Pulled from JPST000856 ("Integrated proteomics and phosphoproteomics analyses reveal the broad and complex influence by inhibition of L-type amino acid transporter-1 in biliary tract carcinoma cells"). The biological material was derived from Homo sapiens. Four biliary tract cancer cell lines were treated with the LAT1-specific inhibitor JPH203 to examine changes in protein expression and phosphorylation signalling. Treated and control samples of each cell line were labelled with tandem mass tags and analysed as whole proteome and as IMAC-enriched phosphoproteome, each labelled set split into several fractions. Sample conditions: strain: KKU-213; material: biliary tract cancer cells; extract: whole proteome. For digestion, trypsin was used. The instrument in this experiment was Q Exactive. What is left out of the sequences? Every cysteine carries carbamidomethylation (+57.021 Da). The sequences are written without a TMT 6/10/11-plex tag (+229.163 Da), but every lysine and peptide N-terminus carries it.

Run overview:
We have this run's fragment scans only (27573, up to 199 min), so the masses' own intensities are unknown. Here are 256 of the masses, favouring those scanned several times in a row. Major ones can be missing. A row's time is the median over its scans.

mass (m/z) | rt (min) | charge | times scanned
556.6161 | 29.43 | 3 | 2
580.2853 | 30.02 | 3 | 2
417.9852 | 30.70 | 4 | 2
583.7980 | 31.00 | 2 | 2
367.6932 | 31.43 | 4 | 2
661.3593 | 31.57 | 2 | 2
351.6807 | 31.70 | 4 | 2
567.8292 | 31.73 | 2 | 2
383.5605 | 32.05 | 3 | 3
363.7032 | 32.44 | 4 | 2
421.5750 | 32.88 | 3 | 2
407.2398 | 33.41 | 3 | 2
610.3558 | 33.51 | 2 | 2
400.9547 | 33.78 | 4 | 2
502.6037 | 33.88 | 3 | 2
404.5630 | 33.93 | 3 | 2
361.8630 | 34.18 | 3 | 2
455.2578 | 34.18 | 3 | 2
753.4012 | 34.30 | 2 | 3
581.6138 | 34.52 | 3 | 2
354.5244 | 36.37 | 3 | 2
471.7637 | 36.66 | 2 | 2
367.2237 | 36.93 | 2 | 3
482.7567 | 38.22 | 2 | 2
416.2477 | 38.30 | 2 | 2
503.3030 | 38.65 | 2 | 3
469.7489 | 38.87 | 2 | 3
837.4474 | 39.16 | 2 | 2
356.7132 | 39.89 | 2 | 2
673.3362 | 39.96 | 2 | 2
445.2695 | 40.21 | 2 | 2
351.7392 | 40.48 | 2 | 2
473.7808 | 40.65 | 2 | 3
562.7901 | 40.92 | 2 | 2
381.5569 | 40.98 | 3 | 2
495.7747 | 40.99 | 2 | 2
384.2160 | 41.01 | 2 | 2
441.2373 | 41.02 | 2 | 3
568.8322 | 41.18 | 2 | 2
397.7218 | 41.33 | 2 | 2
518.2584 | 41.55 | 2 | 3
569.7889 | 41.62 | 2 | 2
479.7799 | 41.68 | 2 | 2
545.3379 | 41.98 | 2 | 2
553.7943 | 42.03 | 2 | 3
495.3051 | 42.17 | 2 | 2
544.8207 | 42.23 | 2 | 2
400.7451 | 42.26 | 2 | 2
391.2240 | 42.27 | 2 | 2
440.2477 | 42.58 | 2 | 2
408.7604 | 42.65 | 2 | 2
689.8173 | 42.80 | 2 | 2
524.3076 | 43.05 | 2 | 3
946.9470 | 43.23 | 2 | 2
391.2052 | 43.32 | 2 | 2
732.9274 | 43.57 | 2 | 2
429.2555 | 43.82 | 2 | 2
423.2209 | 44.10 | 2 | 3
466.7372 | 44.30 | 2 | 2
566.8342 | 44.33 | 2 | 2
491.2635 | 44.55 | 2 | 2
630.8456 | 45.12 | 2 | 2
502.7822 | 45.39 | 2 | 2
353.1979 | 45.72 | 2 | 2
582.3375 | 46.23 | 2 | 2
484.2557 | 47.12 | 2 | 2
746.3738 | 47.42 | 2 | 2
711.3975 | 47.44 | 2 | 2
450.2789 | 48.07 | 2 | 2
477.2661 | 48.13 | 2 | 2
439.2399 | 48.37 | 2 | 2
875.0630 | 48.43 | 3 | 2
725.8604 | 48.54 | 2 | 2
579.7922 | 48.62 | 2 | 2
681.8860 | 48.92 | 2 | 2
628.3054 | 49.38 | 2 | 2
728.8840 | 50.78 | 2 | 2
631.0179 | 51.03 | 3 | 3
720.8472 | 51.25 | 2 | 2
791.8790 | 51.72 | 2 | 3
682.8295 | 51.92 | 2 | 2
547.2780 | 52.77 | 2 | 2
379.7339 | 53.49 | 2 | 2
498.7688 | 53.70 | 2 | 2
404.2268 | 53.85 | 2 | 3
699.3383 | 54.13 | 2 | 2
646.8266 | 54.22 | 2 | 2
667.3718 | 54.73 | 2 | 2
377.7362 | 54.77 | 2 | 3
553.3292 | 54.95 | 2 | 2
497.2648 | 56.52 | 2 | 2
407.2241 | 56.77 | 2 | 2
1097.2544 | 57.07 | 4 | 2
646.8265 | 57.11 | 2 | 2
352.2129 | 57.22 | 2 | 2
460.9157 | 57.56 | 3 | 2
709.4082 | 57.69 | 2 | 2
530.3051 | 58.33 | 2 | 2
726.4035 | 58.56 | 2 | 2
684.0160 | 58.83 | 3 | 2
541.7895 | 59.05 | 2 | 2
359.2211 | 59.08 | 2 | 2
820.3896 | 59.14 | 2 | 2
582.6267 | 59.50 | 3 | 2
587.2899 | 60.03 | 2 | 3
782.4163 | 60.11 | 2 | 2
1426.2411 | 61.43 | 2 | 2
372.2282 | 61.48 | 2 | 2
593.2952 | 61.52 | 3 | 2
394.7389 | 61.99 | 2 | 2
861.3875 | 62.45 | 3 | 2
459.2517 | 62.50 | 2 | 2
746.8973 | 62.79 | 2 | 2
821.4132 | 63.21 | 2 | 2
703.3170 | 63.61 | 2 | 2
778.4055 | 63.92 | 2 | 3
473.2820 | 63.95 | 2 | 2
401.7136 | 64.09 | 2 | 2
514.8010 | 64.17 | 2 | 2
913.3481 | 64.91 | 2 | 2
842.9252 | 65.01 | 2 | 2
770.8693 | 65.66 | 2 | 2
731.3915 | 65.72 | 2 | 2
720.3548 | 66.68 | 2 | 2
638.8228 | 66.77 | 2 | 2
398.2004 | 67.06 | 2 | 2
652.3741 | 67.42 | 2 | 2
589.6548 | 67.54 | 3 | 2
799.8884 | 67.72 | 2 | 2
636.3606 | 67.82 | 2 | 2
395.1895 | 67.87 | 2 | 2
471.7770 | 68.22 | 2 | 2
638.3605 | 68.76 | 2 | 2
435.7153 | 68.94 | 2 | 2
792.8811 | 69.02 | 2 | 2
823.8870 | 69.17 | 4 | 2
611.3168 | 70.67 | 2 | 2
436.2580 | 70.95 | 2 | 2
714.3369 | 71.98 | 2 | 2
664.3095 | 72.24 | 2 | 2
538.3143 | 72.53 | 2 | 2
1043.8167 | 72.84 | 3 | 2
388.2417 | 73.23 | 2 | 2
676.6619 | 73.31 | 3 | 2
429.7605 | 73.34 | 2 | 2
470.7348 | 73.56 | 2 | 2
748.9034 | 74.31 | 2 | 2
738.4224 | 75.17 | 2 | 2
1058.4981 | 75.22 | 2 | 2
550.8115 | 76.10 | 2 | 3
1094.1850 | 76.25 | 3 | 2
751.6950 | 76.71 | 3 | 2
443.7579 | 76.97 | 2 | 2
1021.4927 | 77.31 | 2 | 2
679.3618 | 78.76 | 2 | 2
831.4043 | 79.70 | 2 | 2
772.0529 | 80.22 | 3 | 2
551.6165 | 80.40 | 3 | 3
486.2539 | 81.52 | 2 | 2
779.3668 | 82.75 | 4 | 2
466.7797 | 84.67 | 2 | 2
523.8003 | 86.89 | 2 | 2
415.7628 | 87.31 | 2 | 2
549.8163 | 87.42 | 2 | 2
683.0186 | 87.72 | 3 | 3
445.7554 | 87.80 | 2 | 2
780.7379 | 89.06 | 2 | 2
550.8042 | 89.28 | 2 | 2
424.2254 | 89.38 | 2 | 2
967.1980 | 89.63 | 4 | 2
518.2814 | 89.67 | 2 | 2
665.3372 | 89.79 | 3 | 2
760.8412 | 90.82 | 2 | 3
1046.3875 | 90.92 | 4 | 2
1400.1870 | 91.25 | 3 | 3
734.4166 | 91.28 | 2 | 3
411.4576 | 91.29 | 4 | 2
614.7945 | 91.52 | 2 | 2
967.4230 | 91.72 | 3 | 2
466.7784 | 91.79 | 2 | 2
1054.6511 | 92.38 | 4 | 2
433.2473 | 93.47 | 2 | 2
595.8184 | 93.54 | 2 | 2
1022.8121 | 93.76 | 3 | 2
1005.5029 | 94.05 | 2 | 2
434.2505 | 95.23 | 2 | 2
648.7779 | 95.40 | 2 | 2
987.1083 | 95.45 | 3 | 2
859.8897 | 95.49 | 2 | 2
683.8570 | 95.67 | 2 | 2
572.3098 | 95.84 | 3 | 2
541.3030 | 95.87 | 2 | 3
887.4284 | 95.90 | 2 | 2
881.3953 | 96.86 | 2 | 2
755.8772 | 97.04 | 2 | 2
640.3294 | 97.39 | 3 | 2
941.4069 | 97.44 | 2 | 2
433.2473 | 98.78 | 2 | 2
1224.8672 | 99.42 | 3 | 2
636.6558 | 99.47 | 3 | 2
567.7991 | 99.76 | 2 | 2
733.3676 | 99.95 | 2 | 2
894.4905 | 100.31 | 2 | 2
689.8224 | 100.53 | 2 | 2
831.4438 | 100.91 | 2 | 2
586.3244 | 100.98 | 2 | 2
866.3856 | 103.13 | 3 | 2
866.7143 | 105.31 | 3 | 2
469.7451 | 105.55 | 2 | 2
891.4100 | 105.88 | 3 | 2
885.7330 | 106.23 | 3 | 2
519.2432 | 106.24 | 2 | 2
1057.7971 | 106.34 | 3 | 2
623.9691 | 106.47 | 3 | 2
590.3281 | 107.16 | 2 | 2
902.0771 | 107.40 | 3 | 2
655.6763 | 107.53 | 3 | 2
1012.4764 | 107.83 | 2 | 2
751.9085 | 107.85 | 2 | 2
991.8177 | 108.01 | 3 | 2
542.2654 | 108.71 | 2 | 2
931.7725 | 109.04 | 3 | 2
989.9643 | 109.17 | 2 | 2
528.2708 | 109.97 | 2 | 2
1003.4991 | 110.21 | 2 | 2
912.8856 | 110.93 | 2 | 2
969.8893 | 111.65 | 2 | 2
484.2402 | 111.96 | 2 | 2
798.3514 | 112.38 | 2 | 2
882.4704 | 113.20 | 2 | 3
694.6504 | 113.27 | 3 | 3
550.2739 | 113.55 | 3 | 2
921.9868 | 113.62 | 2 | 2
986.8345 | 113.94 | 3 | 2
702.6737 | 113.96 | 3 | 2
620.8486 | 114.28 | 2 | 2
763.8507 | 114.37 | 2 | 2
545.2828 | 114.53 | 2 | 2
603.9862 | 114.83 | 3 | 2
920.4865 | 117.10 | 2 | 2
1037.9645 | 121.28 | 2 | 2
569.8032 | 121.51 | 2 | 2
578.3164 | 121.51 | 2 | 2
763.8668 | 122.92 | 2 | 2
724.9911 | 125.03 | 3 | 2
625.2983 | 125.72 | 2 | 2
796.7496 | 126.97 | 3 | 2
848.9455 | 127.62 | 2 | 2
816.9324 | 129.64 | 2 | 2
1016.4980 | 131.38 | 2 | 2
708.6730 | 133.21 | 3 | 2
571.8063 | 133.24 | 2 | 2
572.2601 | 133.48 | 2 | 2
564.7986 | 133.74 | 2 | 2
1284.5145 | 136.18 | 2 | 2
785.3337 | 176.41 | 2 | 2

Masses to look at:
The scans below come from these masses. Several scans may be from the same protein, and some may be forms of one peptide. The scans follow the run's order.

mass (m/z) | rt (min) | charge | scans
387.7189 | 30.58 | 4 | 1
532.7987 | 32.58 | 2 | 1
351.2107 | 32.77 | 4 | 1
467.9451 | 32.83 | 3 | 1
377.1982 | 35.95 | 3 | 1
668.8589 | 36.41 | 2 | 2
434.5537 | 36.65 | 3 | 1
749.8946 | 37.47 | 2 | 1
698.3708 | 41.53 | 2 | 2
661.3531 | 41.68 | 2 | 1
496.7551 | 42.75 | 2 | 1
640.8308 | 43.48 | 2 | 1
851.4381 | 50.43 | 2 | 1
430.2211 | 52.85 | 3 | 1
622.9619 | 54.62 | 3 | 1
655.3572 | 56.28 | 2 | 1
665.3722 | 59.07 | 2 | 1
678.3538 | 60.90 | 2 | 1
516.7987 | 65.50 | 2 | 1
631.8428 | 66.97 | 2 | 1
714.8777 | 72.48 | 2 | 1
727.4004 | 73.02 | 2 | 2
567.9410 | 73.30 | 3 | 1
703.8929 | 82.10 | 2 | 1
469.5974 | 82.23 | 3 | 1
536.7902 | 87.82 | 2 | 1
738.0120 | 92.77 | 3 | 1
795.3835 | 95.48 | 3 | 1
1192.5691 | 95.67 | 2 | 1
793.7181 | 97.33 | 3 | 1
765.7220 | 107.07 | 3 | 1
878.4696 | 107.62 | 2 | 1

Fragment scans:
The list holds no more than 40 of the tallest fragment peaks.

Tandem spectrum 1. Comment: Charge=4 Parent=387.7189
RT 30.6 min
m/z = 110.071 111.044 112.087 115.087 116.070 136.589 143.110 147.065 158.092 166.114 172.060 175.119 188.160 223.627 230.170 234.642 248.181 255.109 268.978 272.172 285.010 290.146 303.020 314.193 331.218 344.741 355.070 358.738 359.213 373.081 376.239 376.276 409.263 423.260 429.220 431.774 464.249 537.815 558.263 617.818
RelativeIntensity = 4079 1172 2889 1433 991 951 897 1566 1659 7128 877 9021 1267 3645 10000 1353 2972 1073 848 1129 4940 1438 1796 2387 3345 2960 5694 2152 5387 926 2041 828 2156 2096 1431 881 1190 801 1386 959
Sequences that fit:
#1 EKEQEDRR | firm, 99%
From: Src substrate cortactin (CTTN, Q14247)
Explained peaks: 175.119 y1+; 331.218 y2+; 166.114 y2++; 223.627 y3++; 359.213 b1+; 358.738 b2++; 423.260 b3++; 158.092 y1-NH3+; 314.193 y2-NH3+; 429.220 y3-NH3+; 558.263 y4-NH3+; 112.087 immonium R-NH3; 230.170 whole tag

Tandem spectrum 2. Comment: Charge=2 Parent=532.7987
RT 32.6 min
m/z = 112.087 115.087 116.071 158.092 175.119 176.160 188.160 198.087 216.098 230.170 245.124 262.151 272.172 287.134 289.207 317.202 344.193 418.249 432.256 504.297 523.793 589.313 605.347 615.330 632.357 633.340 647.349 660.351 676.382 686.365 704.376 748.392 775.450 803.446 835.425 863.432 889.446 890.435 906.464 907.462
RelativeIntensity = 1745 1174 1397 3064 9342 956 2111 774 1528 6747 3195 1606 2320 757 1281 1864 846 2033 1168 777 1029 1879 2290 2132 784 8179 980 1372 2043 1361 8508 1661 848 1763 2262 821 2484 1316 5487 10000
Sequences that fit:
#1 STNTAVSR | firm, 99%
From: Arginine and glutamate-rich protein 1 (ARGLU1, Q9NWB6)
Explained peaks: 175.119 y1+; 262.151 y2+; 432.256 y4+; 647.349 y6+; 748.392 y7+; 317.202 b1+; 418.249 b2+; 633.340 b4+; 704.376 b5+; 803.446 b6+; 158.092 y1-NH3+; 245.124 y2-NH3+; 344.193 y3-NH3+; 615.330 b4-H2O+; 686.365 b5-H2O+; 289.207 a1+; 504.297 a3+; 605.347 a4+; 676.382 a5+; 775.450 a6+; 523.793 precursor-H2O++; 198.087 int. TN-H2O; 216.098 int. TN; 287.134 int. NTA; 112.087 immonium R-NH3; 230.170 whole tag

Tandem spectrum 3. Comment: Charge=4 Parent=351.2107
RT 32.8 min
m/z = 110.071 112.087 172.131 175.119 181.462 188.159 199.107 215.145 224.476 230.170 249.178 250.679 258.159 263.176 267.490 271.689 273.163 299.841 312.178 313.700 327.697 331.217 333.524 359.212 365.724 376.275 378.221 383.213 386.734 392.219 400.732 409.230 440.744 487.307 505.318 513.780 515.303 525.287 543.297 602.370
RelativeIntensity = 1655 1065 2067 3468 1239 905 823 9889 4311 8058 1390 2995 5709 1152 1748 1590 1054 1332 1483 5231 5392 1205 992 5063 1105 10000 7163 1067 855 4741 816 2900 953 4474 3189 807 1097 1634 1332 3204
Sequences that fit:
#1 RREEPEK | good, 95%
From: La-related protein 1 (LARP1, Q6PKG0)
Explained peaks: 376.275 y1+; 505.318 y2+; 602.370 y3+; 271.689 b2++; 181.462 b2+++; 224.476 b3+++; 400.732 b4++; 267.490 b4+++; 299.841 b5+++; 513.780 b6++; 487.307 y2-H2O+; 263.176 b2-NH3++; 327.697 b3-NH3++; 392.219 b4-NH3++; 440.744 b5-NH3++; 112.087 immonium R-NH3; 230.170 whole tag

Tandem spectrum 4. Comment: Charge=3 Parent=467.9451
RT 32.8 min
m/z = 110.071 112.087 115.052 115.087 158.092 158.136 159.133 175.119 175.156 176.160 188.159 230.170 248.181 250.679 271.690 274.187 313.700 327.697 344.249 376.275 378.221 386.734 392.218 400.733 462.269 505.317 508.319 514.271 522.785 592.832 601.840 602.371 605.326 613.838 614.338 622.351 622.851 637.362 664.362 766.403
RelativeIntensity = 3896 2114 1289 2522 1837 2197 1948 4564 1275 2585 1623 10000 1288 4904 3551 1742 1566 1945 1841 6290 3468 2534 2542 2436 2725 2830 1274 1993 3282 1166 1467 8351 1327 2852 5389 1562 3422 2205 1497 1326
Same neutral mass as scan 3, in a different charge state and at about the same time. Shared peaks include scan 3's b2++, b4++, y1+, y2+ and y3+.
Sequences that fit:
#1 RREEPEK | firm, 99%
From: La-related protein 1 (LARP1, Q6PKG0)
Explained peaks: 376.275 y1+; 505.317 y2+; 602.371 y3+; 271.690 b2++; 400.733 b4++; 327.697 b3-NH3++; 392.218 b4-NH3++; 462.269 precursor-NH3+++; 112.087 immonium R-NH3; 230.170 whole tag

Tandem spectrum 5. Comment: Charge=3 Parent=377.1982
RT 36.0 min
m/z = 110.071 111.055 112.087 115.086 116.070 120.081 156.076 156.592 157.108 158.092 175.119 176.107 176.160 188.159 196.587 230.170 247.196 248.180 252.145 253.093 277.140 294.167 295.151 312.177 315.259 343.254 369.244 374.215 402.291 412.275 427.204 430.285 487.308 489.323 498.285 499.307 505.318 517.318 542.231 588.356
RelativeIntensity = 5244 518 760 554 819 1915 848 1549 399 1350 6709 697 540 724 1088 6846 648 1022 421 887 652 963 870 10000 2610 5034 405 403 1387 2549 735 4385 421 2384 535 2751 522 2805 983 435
Sequences that fit:
#1 LSSADDHR | firm, 99%
From: Heat shock 70 kDa protein 13 (HSPA13, P48723)
Explained peaks: 175.119 y1+; 312.177 y2+; 156.592 y2++; 427.204 y3+; 542.231 y4+; 343.254 b1+; 430.285 b2+; 517.318 b3+; 588.356 b4+; 157.108 y1-H2O+; 158.092 y1-NH3+; 294.167 y2-H2O+; 295.151 y2-NH3+; 412.275 b2-H2O+; 499.307 b3-H2O+; 315.259 a1+; 402.291 a2+; 489.323 a3+; 253.093 int. DH; 110.071 immonium H; 112.087 immonium R-NH3; 230.170 whole tag

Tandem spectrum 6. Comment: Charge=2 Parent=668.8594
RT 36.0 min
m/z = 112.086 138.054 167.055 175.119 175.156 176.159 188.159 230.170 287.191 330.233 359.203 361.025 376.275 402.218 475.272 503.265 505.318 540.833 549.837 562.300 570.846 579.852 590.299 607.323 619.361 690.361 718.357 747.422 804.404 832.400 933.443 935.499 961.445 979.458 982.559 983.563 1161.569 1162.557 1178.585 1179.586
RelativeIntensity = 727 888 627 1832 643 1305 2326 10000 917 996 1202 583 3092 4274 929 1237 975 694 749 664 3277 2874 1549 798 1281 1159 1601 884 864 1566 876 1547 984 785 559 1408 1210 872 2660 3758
Sequences that fit:
#1 GDTSQNEK | firm, 99%
From: InaD-like protein (PATJ, Q8NI35)
Explained peaks: 376.275 y1+; 505.318 y2+; 619.361 y3+; 747.422 y4+; 935.499 y6+; 287.191 b1+; 402.218 b2+; 503.265 b3+; 590.299 b4+; 718.357 b5+; 832.400 b6+; 961.445 b7+; 475.272 a3+; 562.300 a4+; 690.361 a5+; 804.404 a6+; 933.443 a7+; 230.170 whole tag

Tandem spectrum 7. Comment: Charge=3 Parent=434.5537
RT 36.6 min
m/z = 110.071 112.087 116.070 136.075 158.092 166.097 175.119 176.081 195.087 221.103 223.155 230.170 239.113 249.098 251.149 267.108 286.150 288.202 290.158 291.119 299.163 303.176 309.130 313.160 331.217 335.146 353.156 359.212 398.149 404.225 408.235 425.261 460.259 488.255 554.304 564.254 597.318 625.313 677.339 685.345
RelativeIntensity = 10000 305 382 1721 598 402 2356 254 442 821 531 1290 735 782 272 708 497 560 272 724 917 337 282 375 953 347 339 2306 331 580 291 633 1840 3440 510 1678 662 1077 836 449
Sequences that fit:
#1 EEHLCTQR | firm, 99%
From: Isoform 2 of Tropomyosin alpha-3 chain (TPM3, P06753-2)
Explained peaks: 175.119 y1+; 303.176 y2+; 404.225 y3+; 564.254 y4+; 677.339 y5+; 359.212 b1+; 488.255 b2+; 625.313 b3+; 313.160 b3++; 158.092 y1-NH3+; 286.150 y2-NH3+; 331.217 a1+; 460.259 a2+; 597.318 a3+; 223.155 int. HL-CO; 239.113 int. EH-CO; 249.098 int. EH-H2O; 251.149 int. HL; 267.108 int. EH; 110.071 immonium H; 112.087 immonium R-NH3; 230.170 whole tag

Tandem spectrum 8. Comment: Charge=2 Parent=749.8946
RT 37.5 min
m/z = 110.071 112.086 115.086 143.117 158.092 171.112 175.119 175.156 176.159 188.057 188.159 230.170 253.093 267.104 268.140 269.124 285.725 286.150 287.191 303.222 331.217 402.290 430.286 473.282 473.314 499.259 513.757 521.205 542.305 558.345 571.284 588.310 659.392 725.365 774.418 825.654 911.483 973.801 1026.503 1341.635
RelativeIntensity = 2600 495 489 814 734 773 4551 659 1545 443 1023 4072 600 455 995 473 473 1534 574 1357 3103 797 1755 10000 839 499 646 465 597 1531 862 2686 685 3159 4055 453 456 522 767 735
Sequences that fit:
#1 TVQTDHN(+0.98)AVQR | firm, 99%
From: AP-1 complex subunit gamma-1 (AP1G1, O43747)
Explained peaks: 175.119 y1+; 473.282 y4+; 588.310 y5+; 725.365 y6+; 331.217 b1+; 430.286 b2+; 558.345 b3+; 659.392 b4+; 774.418 b5+; 911.483 b6+; 1026.503 b7+; 513.757 b7++; 158.092 y1-NH3+; 286.150 y2-NH3+; 571.284 y5-NH3+; 303.222 a1+; 402.290 a2+; 143.117 int. AV-CO; 171.112 int. AV; 253.093 int. DH; 110.071 immonium H; 112.086 immonium R-NH3; 230.170 whole tag

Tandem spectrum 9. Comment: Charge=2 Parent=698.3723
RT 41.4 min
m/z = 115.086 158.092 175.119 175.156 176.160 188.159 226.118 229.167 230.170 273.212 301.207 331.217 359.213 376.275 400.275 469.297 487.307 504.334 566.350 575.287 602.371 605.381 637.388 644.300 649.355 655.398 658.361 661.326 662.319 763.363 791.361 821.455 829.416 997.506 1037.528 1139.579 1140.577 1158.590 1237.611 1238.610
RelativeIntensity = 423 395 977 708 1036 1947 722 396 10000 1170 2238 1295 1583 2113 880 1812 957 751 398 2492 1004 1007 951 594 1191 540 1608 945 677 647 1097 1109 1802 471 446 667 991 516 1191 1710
Sequences that fit:
#1 ETDSETQK | firm, 99%
From: Erbin (ERBIN, Q96RT1)
Explained peaks: 376.275 y1+; 504.334 y2+; 605.381 y3+; 821.455 y5+; 1037.528 y7+; 359.213 b1+; 575.287 b3+; 662.319 b4+; 791.361 b5+; 487.307 y2-NH3+; 331.217 a1+; 763.363 a5+; 230.170 whole tag

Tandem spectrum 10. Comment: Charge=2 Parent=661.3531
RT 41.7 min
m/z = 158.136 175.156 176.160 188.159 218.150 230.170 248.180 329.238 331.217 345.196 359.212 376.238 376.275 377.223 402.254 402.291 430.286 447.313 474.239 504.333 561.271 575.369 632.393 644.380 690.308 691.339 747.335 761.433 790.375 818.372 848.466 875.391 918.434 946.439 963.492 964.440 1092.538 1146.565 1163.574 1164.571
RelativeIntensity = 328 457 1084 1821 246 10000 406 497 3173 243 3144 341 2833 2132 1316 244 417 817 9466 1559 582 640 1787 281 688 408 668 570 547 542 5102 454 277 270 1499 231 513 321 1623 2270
Sequences that fit:
#1 EN(+0.98)SEGAGAK | firm, 99%
From: Prefoldin subunit 2 (PFDN2, Q9UHV9)
Explained peaks: 376.275 y1+; 447.313 y2+; 504.333 y3+; 575.369 y4+; 632.393 y5+; 761.433 y6+; 848.466 y7+; 963.492 y8+; 359.212 b1+; 474.239 b2+; 561.271 b3+; 690.308 b4+; 747.335 b5+; 818.372 b6+; 875.391 b7+; 946.439 b8+; 430.286 y2-NH3+; 331.217 a1+; 790.375 a6+; 918.434 a8+; 230.170 whole tag

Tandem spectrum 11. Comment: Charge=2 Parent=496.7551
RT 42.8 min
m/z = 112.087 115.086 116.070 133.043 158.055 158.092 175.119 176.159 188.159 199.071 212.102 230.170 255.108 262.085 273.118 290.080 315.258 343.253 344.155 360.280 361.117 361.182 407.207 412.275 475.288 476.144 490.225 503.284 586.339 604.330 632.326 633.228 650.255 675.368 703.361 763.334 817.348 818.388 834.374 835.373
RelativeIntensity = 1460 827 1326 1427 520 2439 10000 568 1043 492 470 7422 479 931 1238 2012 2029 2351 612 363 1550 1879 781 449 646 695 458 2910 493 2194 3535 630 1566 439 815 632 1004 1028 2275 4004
Sequences that fit: unassigned

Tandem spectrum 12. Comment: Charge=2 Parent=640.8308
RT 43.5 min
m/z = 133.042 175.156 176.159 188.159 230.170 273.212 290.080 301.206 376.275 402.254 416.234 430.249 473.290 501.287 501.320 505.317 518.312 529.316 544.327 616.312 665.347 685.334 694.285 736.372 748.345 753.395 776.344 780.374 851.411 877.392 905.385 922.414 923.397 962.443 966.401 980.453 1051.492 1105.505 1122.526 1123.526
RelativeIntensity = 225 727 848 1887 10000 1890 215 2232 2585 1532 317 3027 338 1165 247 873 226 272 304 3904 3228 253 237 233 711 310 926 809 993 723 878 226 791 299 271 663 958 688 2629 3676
Sequences that fit:
#1 AEADCEK | firm, 99%
From: Rac GTPase-activating protein 1 (RACGAP1, Q9H0H5)
Explained peaks: 376.275 y1+; 505.317 y2+; 665.347 y3+; 780.374 y4+; 851.411 y5+; 980.453 y6+; 301.206 b1+; 430.249 b2+; 501.287 b3+; 616.312 b4+; 776.344 b5+; 905.385 b6+; 962.443 y6-H2O+; 273.212 a1+; 402.254 a2+; 473.290 a3+; 748.345 a5+; 877.392 a6+; 290.080 int. CE; 133.042 immonium C(cam); 230.170 whole tag

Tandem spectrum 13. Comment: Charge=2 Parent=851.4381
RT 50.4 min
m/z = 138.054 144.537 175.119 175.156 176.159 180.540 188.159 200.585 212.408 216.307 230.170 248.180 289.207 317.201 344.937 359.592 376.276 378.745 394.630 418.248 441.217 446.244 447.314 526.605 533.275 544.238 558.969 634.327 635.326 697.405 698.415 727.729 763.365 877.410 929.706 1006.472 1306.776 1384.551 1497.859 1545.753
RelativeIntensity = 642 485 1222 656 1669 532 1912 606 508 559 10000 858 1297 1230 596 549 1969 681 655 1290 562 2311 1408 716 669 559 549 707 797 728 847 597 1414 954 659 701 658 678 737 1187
Sequences that fit:
#1 SESTENQSYAK | firm, 99%
From: Erbin (ERBIN, Q96RT1)
Explained peaks: 376.276 y1+; 447.314 y2+; 697.405 y4+; 317.201 b1+; 446.244 b2+; 533.275 b3+; 634.327 b4+; 763.365 b5+; 877.410 b6+; 289.207 a1+; 418.248 a2+; 230.170 whole tag

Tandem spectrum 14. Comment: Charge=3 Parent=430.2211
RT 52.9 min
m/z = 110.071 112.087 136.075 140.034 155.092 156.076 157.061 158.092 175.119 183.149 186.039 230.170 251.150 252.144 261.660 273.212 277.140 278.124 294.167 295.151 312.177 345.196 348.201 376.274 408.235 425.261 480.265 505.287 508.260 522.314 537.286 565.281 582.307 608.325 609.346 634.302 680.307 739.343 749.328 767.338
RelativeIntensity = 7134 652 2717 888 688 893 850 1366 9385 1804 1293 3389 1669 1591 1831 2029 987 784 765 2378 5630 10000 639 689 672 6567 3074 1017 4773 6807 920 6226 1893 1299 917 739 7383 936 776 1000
Sequences that fit:
#1 DYGN(+0.98)SPLHR | firm, 99%
From: Polypyrimidine tract-binding protein 1 (PTBP1, P26599)
Explained peaks: 175.119 y1+; 312.177 y2+; 425.261 y3+; 522.314 y4+; 261.660 y4++; 609.346 y5+; 345.196 b1+; 508.260 b2+; 565.281 b3+; 680.307 b4+; 767.338 b5+; 158.092 y1-NH3+; 294.167 y2-H2O+; 295.151 y2-NH3+; 408.235 y3-NH3+; 505.287 y4-NH3+; 749.328 b5-H2O+; 480.265 a2+; 537.286 a3+; 739.343 a5+; 251.150 int. LH; 348.201 int. PLH; 110.071 immonium H; 112.087 immonium R-NH3; 136.075 immonium Y; 230.170 whole tag

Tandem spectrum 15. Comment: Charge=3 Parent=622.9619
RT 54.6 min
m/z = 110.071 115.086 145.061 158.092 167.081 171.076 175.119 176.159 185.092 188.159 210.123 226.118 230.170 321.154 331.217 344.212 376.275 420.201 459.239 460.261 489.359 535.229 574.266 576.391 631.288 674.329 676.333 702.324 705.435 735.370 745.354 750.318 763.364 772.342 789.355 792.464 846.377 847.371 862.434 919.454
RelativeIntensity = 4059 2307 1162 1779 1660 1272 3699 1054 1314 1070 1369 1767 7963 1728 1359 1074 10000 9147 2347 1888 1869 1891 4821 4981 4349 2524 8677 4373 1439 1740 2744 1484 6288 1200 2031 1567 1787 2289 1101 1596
Sequences that fit:
#1 TETDSVGTPQSN(+0.98)GGMR | firm, 99%
From: Rac GTPase-activating protein 1 (RACGAP1, Q9H0H5)
Explained peaks: 175.119 y1+; 420.201 y4+; 535.229 y5+; 750.318 y7+; 847.371 y8+; 331.217 b1+; 460.261 b2+; 676.333 b4+; 763.364 b5+; 862.434 b6+; 919.454 b7+; 158.092 y1-NH3+; 745.354 b5-H2O+; 735.370 a5+; 230.170 whole tag

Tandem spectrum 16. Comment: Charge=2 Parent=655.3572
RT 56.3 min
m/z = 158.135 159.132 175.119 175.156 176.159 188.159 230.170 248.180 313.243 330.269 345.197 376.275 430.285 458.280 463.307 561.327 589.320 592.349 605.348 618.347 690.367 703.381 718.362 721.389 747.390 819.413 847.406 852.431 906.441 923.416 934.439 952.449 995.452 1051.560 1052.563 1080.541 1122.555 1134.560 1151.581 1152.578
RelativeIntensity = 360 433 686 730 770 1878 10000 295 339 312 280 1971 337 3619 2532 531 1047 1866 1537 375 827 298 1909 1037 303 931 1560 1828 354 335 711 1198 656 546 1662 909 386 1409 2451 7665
Sequences that fit:
#1 N(+0.98)LMEESK | tentative, 40%
#2 N(+0.98)MLEESK | speculative, 30%
The order of two neighbouring residues is in doubt.
Explained peaks, taking the likeliest candidate: 376.275 y1+; 463.307 y2+; 592.349 y3+; 721.389 y4+; 852.431 y5+; 345.197 b1+; 458.280 b2+; 589.320 b3+; 718.362 b4+; 847.406 b5+; 934.439 b6+; 703.381 y4-H2O+; 430.285 a2+; 561.327 a3+; 690.367 a4+; 819.413 a5+; 906.441 a6+; 230.170 whole tag

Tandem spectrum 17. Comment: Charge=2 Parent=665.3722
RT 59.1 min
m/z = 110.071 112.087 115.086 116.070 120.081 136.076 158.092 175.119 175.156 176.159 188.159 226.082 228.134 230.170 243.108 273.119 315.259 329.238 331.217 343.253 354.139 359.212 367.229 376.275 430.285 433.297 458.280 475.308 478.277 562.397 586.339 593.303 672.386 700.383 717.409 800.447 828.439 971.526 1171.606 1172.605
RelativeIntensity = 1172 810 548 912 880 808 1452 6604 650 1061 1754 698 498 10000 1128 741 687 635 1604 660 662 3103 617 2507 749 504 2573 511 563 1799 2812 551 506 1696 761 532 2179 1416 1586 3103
Sequences that fit:
#1 EVQNQLVDR | firm, 99%
From: Protein CIP2A (CIP2A, Q8TCG1)
Explained peaks: 175.119 y1+; 971.526 y8+; 359.212 b1+; 458.280 b2+; 586.339 b3+; 700.383 b4+; 828.439 b5+; 158.092 y1-NH3+; 273.119 y2-NH3+; 331.217 a1+; 430.285 a2+; 672.386 a4+; 800.447 a5+; 228.134 int. VQ; 243.108 int. QN; 112.087 immonium R-NH3; 230.170 whole tag

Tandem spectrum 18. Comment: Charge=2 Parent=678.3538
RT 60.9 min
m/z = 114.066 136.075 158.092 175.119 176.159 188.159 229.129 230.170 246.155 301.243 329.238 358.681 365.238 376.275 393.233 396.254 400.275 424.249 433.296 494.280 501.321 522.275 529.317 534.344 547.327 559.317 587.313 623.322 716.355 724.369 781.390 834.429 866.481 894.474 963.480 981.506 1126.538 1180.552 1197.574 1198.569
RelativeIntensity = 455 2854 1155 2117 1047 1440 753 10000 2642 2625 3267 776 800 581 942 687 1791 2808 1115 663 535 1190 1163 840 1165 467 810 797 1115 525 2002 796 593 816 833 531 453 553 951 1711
Sequences that fit:
#1 YETTGLSEAR | firm, 99%
From: Syntaxin-binding protein 2 (STXBP2, Q15833)
Explained peaks: 175.119 y1+; 246.155 y2+; 834.429 y8+; 963.480 y9+; 393.233 b1+; 522.275 b2+; 623.322 b3+; 724.369 b4+; 781.390 b5+; 894.474 b6+; 981.506 b7+; 158.092 y1-NH3+; 229.129 y2-NH3+; 716.355 y7-NH3+; 358.681 y7-NH3++; 365.238 a1+; 494.280 a2+; 866.481 a6+; 136.075 immonium Y; 230.170 whole tag

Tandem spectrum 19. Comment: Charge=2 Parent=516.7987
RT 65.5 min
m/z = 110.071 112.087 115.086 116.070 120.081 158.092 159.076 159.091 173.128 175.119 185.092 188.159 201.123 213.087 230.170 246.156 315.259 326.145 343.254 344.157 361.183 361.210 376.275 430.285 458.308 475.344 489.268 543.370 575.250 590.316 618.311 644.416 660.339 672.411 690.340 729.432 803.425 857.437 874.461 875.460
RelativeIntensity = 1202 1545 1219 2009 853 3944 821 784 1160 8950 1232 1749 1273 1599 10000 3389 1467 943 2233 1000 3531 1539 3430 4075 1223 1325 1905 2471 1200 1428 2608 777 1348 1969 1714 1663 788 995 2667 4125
Sequences that fit:
#1 LSLEGER | good, 95%
From: Nuclear pore complex protein Nup214 (NUP214, P35658)
Explained peaks: 175.119 y1+; 361.183 y3+; 690.340 y6+; 343.254 b1+; 430.285 b2+; 543.370 b3+; 672.411 b4+; 729.432 b5+; 158.092 y1-NH3+; 344.157 y3-NH3+; 315.259 a1+; 644.416 a4+; 112.087 immonium R-NH3; 230.170 whole tag

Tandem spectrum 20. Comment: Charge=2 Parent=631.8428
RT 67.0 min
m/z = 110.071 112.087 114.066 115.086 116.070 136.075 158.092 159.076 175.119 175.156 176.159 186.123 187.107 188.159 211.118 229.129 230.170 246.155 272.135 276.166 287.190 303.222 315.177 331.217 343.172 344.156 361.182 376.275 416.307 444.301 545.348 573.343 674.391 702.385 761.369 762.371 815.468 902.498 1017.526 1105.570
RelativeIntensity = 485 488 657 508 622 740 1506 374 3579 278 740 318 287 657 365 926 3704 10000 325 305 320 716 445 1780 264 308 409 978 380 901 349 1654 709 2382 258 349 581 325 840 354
Sequences that fit:
#1 TIEELSN(+0.98)AR | firm, 99%
From: Thyroid receptor-interacting protein 11 (TRIP11, Q15643)
Explained peaks: 175.119 y1+; 246.155 y2+; 361.182 y3+; 331.217 b1+; 444.301 b2+; 573.343 b3+; 702.385 b4+; 815.468 b5+; 902.498 b6+; 1017.526 b7+; 158.092 y1-NH3+; 229.129 y2-NH3+; 343.172 y3-H2O+; 344.156 y3-NH3+; 303.222 a1+; 416.307 a2+; 545.348 a3+; 674.391 a4+; 112.087 immonium R-NH3; 230.170 whole tag

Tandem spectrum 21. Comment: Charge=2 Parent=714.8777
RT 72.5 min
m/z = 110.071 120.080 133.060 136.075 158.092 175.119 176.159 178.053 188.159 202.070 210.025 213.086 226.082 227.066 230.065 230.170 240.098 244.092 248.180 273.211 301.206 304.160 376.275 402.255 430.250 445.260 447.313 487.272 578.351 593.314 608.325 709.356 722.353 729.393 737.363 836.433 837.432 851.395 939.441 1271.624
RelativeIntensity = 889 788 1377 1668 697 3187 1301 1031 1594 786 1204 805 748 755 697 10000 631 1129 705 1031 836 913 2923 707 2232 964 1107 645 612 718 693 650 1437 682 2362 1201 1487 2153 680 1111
Sequences that fit: unidentified

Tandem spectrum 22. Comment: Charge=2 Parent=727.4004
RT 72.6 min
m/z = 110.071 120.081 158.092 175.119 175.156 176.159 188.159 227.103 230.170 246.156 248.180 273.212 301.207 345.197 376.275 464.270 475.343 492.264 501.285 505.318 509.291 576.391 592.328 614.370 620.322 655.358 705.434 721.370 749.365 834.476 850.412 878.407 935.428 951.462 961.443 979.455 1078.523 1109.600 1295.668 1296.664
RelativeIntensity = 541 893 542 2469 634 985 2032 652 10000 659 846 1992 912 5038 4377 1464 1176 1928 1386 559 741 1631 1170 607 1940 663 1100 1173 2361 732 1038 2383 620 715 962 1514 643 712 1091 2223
Sequences that fit:
#1 DFQEETVK | firm, 99%
From: La-related protein 1 (LARP1, Q6PKG0)
Explained peaks: 376.275 y1+; 475.343 y2+; 576.391 y3+; 705.434 y4+; 834.476 y5+; 1109.600 y7+; 345.197 b1+; 492.264 b2+; 620.322 b3+; 749.365 b4+; 878.407 b5+; 979.455 b6+; 1078.523 b7+; 961.443 b6-H2O+; 464.270 a2+; 592.328 a3+; 721.370 a4+; 850.412 a5+; 951.462 a6+; 120.081 immonium F; 230.170 whole tag

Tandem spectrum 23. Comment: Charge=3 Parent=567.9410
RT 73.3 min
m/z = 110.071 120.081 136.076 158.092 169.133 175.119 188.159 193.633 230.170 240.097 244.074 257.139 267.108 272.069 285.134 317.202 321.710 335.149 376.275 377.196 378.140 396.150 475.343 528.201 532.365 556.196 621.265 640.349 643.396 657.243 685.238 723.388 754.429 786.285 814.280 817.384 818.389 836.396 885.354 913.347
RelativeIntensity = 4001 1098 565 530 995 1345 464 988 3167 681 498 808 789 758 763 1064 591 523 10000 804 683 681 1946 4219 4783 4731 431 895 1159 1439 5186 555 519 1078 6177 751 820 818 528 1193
Sequences that fit: unassigned

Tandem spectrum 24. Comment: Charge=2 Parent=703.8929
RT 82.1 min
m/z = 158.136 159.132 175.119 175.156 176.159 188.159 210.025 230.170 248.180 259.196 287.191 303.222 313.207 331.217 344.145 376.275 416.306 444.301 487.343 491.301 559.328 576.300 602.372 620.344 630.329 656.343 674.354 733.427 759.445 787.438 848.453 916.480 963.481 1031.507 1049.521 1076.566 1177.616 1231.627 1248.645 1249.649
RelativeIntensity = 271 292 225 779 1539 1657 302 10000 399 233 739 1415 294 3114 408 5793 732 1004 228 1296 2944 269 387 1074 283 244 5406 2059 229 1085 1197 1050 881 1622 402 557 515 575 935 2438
Sequences that fit:
#1 TIDDLEDK | firm, 99%
From: Isoform 2 of Tropomyosin alpha-3 chain (TPM3, P06753-2)
Explained peaks: 376.275 y1+; 491.301 y2+; 620.344 y3+; 733.427 y4+; 848.453 y5+; 963.481 y6+; 1076.566 y7+; 331.217 b1+; 444.301 b2+; 559.328 b3+; 674.354 b4+; 787.438 b5+; 916.480 b6+; 1031.507 b7+; 656.343 b4-H2O+; 303.222 a1+; 416.306 a2+; 759.445 a5+; 344.145 int. IDD; 230.170 whole tag

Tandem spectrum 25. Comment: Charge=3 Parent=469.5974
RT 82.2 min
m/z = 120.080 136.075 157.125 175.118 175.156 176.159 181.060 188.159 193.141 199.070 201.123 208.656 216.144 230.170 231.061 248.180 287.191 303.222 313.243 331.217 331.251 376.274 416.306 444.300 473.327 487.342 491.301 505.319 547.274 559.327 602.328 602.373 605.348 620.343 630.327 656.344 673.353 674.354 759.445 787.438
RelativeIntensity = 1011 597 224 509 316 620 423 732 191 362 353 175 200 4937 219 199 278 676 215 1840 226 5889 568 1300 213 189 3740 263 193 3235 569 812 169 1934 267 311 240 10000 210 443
The same neutral mass as scan 24, in a different charge state and at about the same time. Recurring here: that scan's b1+, b2+, b3+, b4+, b5+, y1+, y2+ and y3+.
Sequences that fit:
#1 TIDDLEDK | firm, 99%
From: Isoform 2 of Tropomyosin alpha-3 chain (TPM3, P06753-2)
Explained peaks: 376.274 y1+; 491.301 y2+; 620.343 y3+; 331.217 b1+; 444.300 b2+; 559.327 b3+; 674.354 b4+; 787.438 b5+; 602.328 y3-H2O+; 656.344 b4-H2O+; 303.222 a1+; 416.306 a2+; 759.445 a5+; 231.061 int. DD; 230.170 whole tag

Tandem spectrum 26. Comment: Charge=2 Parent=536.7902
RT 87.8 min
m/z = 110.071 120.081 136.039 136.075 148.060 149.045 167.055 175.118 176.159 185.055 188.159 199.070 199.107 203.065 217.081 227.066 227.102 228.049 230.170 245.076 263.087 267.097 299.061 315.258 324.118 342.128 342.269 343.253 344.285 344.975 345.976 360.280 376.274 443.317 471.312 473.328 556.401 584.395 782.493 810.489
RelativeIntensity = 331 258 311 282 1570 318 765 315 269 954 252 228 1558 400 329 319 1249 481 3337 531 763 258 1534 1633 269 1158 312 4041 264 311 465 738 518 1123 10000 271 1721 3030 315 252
Sequences that fit:
#1 IQLPEDE | firm, 99%
From: NADH dehydrogenase [ubiquinone] 1 beta subcomplex subunit 11, mitochondrial (NDUFB11, Q9NX14)
Explained peaks: 148.060 y1+; 263.087 y2+; 343.253 b1+; 471.312 b2+; 584.395 b3+; 810.489 b5+; 245.076 y2-H2O+; 315.258 a1+; 443.317 a2+; 556.401 a3+; 782.493 a5+; 199.107 int. PE-CO; 227.102 int. PE; 324.118 int. PED-H2O; 342.128 int. PED; 230.170 whole tag

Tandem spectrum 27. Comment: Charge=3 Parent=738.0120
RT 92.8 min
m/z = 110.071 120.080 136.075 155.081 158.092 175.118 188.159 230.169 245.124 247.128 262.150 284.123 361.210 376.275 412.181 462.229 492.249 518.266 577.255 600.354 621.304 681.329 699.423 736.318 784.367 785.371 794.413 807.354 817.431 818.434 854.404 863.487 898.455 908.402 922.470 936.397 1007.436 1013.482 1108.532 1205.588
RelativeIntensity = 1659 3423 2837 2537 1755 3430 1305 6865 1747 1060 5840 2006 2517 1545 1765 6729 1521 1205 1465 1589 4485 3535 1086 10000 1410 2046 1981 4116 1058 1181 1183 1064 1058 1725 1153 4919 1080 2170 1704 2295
Sequences that fit:
#1 MMEDAEAPGEQLYQQSR | firm, 99%
From: UPF0449 protein C19orf25 (C19orf25, Q9UFG5)
Explained peaks: 175.118 y1+; 262.150 y2+; 518.266 y4+; 681.329 y5+; 794.413 y6+; 922.470 y7+; 1108.532 y9+; 1205.588 y10+; 361.210 b1+; 492.249 b2+; 736.318 b4+; 807.354 b5+; 936.397 b6+; 1007.436 b7+; 158.092 y1-NH3+; 245.124 y2-NH3+; 908.402 a6+; 155.081 int. PG; 284.123 int. PGE; 412.181 int. PGEQ; 136.075 immonium Y; 230.169 whole tag

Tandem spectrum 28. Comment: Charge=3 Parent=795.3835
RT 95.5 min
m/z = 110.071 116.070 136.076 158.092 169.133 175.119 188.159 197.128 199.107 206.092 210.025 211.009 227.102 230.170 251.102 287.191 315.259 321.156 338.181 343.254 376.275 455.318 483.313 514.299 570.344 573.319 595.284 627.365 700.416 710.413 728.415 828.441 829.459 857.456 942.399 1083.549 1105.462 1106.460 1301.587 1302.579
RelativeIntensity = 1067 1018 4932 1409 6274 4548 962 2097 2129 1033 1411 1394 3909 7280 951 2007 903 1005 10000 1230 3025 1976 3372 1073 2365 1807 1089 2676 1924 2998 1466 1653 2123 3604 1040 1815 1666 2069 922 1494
Sequences that fit:
#1 GPVSGTEPEPVYSMEAADYR | firm, 99%
From: Src substrate cortactin (CTTN, Q14247)
Explained peaks: 175.119 y1+; 338.181 y2+; 595.284 y5+; 942.399 y8+; 1105.462 y9+; 1301.587 y11+; 287.191 b1+; 483.313 b3+; 570.344 b4+; 627.365 b5+; 728.415 b6+; 857.456 b7+; 1083.549 b9+; 158.092 y1-NH3+; 321.156 y2-NH3+; 455.318 a3+; 700.416 a6+; 829.459 a7+; 169.133 int. PV-CO; 197.128 int. PV; 199.107 int. EP-CO; 227.102 int. EP; 251.102 int. YS; 136.076 immonium Y; 230.170 whole tag; 1106.460 y9+ M+1

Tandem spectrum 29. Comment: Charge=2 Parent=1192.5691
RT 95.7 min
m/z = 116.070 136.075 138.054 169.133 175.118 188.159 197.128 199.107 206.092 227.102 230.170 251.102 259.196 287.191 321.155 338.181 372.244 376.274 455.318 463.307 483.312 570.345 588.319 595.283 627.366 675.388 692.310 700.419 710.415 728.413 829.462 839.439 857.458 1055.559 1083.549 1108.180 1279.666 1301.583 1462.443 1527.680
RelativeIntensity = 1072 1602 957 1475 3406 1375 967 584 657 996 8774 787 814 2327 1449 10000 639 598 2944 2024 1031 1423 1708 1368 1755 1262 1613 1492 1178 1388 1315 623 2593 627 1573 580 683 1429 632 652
Same neutral mass as scan 28, in a different charge state and at about the same time. Shared peaks include scan 28's b5+, b6+, b7+, b9+, y1+, y2+, y5+ and y11+.
Sequences that fit:
#1 GPVSGTEPEPVYSMEAADYR | firm, 99%
From: Src substrate cortactin (CTTN, Q14247)
Explained peaks: 175.118 y1+; 338.181 y2+; 595.283 y5+; 1301.583 y11+; 1527.680 y13+; 287.191 b1+; 483.312 b3+; 570.345 b4+; 627.366 b5+; 728.413 b6+; 857.458 b7+; 1083.549 b9+; 1279.666 b11+; 321.155 y2-NH3+; 839.439 b7-H2O+; 259.196 a1+; 455.318 a3+; 700.419 a6+; 829.462 a7+; 1055.559 a9+; 169.133 int. PV-CO; 197.128 int. PV; 199.107 int. EP-CO; 227.102 int. EP; 251.102 int. YS; 136.075 immonium Y; 230.170 whole tag

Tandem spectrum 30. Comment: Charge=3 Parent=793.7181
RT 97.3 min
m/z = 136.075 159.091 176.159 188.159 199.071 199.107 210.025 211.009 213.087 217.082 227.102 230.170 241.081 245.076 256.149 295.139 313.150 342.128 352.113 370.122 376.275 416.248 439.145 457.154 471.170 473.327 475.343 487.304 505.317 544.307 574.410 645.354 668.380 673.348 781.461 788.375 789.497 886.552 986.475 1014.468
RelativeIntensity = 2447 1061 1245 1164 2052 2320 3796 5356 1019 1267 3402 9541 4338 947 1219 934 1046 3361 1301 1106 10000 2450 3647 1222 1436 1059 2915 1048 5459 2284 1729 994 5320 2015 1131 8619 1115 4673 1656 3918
Sequences that fit:
#1 WQEDPEPEDENLYEK | firm, 99%
From: NADH dehydrogenase [ubiquinone] 1 beta subcomplex subunit 11, mitochondrial (NDUFB11, Q9NX14)
Explained peaks: 376.275 y1+; 505.317 y2+; 668.380 y3+; 781.461 y4+; 416.248 b1+; 544.307 b2+; 673.348 b3+; 788.375 b4+; 1014.468 b6+; 487.304 y2-H2O+; 645.354 a3+; 986.475 a6+; 199.107 int. PE-CO; 213.087 int. DP; 217.082 int. ED-CO; 227.102 int. PE; 245.076 int. ED; 342.128 int. EDP; 471.170 int. EDPE; 136.075 immonium Y; 159.091 immonium W; 230.170 whole tag

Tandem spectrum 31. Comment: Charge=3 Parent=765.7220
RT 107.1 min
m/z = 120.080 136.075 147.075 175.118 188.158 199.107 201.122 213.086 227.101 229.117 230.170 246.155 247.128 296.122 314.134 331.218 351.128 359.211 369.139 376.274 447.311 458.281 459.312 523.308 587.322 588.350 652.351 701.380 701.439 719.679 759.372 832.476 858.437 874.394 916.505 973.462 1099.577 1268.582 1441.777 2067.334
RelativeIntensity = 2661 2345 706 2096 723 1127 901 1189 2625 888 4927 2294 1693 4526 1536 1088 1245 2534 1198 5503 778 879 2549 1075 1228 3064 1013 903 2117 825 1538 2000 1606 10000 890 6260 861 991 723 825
Sequences that fit:
#1 EVEGDDVPESIMLEM(+15.99)K | firm, 99%
From: Heterogeneous nuclear ribonucleoprotein U-like protein 2 (HNRNPUL2, Q1KMD3)
Explained peaks: 376.274 y1+; 523.308 y2+; 652.351 y3+; 359.211 b1+; 458.281 b2+; 587.322 b3+; 759.372 b5+; 874.394 b6+; 973.462 b7+; 459.312 y2-CH4SO+; 588.350 y3-CH4SO+; 701.439 y4-CH4SO+; 832.476 y5-CH4SO+; 1268.582 b10-H2O+; 331.218 a1+; 296.122 int. PES-H2O; 314.134 int. PES; 230.170 whole tag

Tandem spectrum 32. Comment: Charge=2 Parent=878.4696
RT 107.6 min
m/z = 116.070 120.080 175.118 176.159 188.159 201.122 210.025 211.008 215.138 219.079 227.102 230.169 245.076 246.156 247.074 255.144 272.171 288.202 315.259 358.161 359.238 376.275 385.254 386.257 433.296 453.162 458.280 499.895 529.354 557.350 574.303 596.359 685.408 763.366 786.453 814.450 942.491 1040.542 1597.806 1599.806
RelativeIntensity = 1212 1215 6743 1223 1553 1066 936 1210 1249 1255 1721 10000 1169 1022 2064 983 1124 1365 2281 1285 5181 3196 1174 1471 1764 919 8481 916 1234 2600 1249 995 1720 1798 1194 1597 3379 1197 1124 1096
Sequences that fit:
#1 IDVQEPELEDLAR | firm, 99%
From: RanBP2-like and GRIP domain-containing protein 4 (RGPD4, Q7Z3J3) (or a close relative)
Explained peaks: 175.118 y1+; 246.156 y2+; 359.238 y3+; 942.491 y8+; 458.280 b2+; 557.350 b3+; 685.408 b4+; 814.450 b5+; 1040.542 b7+; 315.259 a1+; 529.354 a3+; 786.453 a5+; 227.102 int. EP; 245.076 int. ED; 358.161 int. LED; 230.169 whole tag

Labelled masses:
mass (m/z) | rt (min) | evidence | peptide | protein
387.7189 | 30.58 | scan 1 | EKEQEDRR | CTTN
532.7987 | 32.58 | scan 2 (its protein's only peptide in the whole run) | STNTAVSR | ARGLU1 (rests on one peptide)
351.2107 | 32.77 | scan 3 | RREEPEK | LARP1
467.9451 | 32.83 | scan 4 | RREEPEK | LARP1
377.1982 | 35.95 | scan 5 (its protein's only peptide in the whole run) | LSSADDHR | HSPA13 (rests on one peptide)
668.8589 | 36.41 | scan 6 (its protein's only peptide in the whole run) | GDTSQNEK | PATJ (rests on one peptide)
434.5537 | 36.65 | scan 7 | EEHLCTQR | TPM3
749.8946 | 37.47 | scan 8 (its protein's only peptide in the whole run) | TVQTDHN(+0.98)AVQR | AP1G1 (rests on one peptide)
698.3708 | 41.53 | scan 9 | ETDSETQK | ERBIN
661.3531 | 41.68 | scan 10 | EN(+0.98)SEGAGAK | PFDN2
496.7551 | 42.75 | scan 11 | not assigned | -
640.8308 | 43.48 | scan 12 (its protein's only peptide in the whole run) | AEADCEK | RACGAP1 (rests on one peptide)
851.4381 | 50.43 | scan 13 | SESTENQSYAK | ERBIN
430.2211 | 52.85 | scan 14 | DYGN(+0.98)SPLHR | PTBP1
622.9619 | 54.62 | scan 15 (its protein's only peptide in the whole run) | TETDSVGTPQSN(+0.98)GGMR | RACGAP1 (rests on one peptide)
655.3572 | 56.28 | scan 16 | N(+0.98)LMEESK (only a guess) | -
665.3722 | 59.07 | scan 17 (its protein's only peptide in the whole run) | EVQNQLVDR | CIP2A (rests on one peptide)
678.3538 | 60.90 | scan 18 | YETTGLSEAR | STXBP2
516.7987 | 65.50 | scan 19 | LSLEGER | NUP214
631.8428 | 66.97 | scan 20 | TIEELSN(+0.98)AR | TRIP11
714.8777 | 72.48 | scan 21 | not assigned | -
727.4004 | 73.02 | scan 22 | DFQEETVK | LARP1
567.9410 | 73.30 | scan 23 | not assigned | -
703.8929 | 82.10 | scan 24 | TIDDLEDK | TPM3
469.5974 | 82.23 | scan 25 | TIDDLEDK | TPM3
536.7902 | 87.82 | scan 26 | IQLPEDE | NDUFB11
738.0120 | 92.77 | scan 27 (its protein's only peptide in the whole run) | MMEDAEAPGEQLYQQSR | C19orf25 (rests on one peptide)
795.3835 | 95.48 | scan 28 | GPVSGTEPEPVYSMEAADYR | CTTN
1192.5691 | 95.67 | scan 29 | GPVSGTEPEPVYSMEAADYR | CTTN
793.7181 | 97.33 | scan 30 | WQEDPEPEDENLYEK | NDUFB11
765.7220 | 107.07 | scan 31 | EVEGDDVPESIMLEM(+15.99)K | HNRNPUL2
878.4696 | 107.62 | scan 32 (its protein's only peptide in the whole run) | IDVQEPELEDLAR | RGPD4 (or a close relative) (rests on one peptide)

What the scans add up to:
- Scans 1, 28 and 29: 2 peptides of Src substrate cortactin (CTTN, Q14247). These scans cover residues 360-367 and 435-454 of its 550 residues.
- Scans 3, 4 and 22: 2 peptides of La-related protein 1 (LARP1, Q6PKG0). These scans cover residues 476-482 and 973-980 of its 1096 residues.
- Scans 7, 24 and 25: 2 peptides of Isoform 2 of Tropomyosin alpha-3 chain (TPM3, P06753-2). These scans cover residues 216-223 and 229-236 of its 248 residues.
- Scans 9 and 13: 2 peptides of Erbin (ERBIN, Q96RT1). These scans cover residues 412-419 and 1013-1023 of its 1412 residues.
- Scans 12 and 15: 2 peptides of Rac GTPase-activating protein 1 (RACGAP1, Q9H0H5). These scans cover residues 89-95 and 270-285 of its 632 residues.
- Scans 26 and 30: 2 peptides of NADH dehydrogenase [ubiquinone] 1 beta subcomplex subunit 11, mitochondrial (NDUFB11, Q9NX14). These scans cover residues 55-69 and 147-153 of its 153 residues.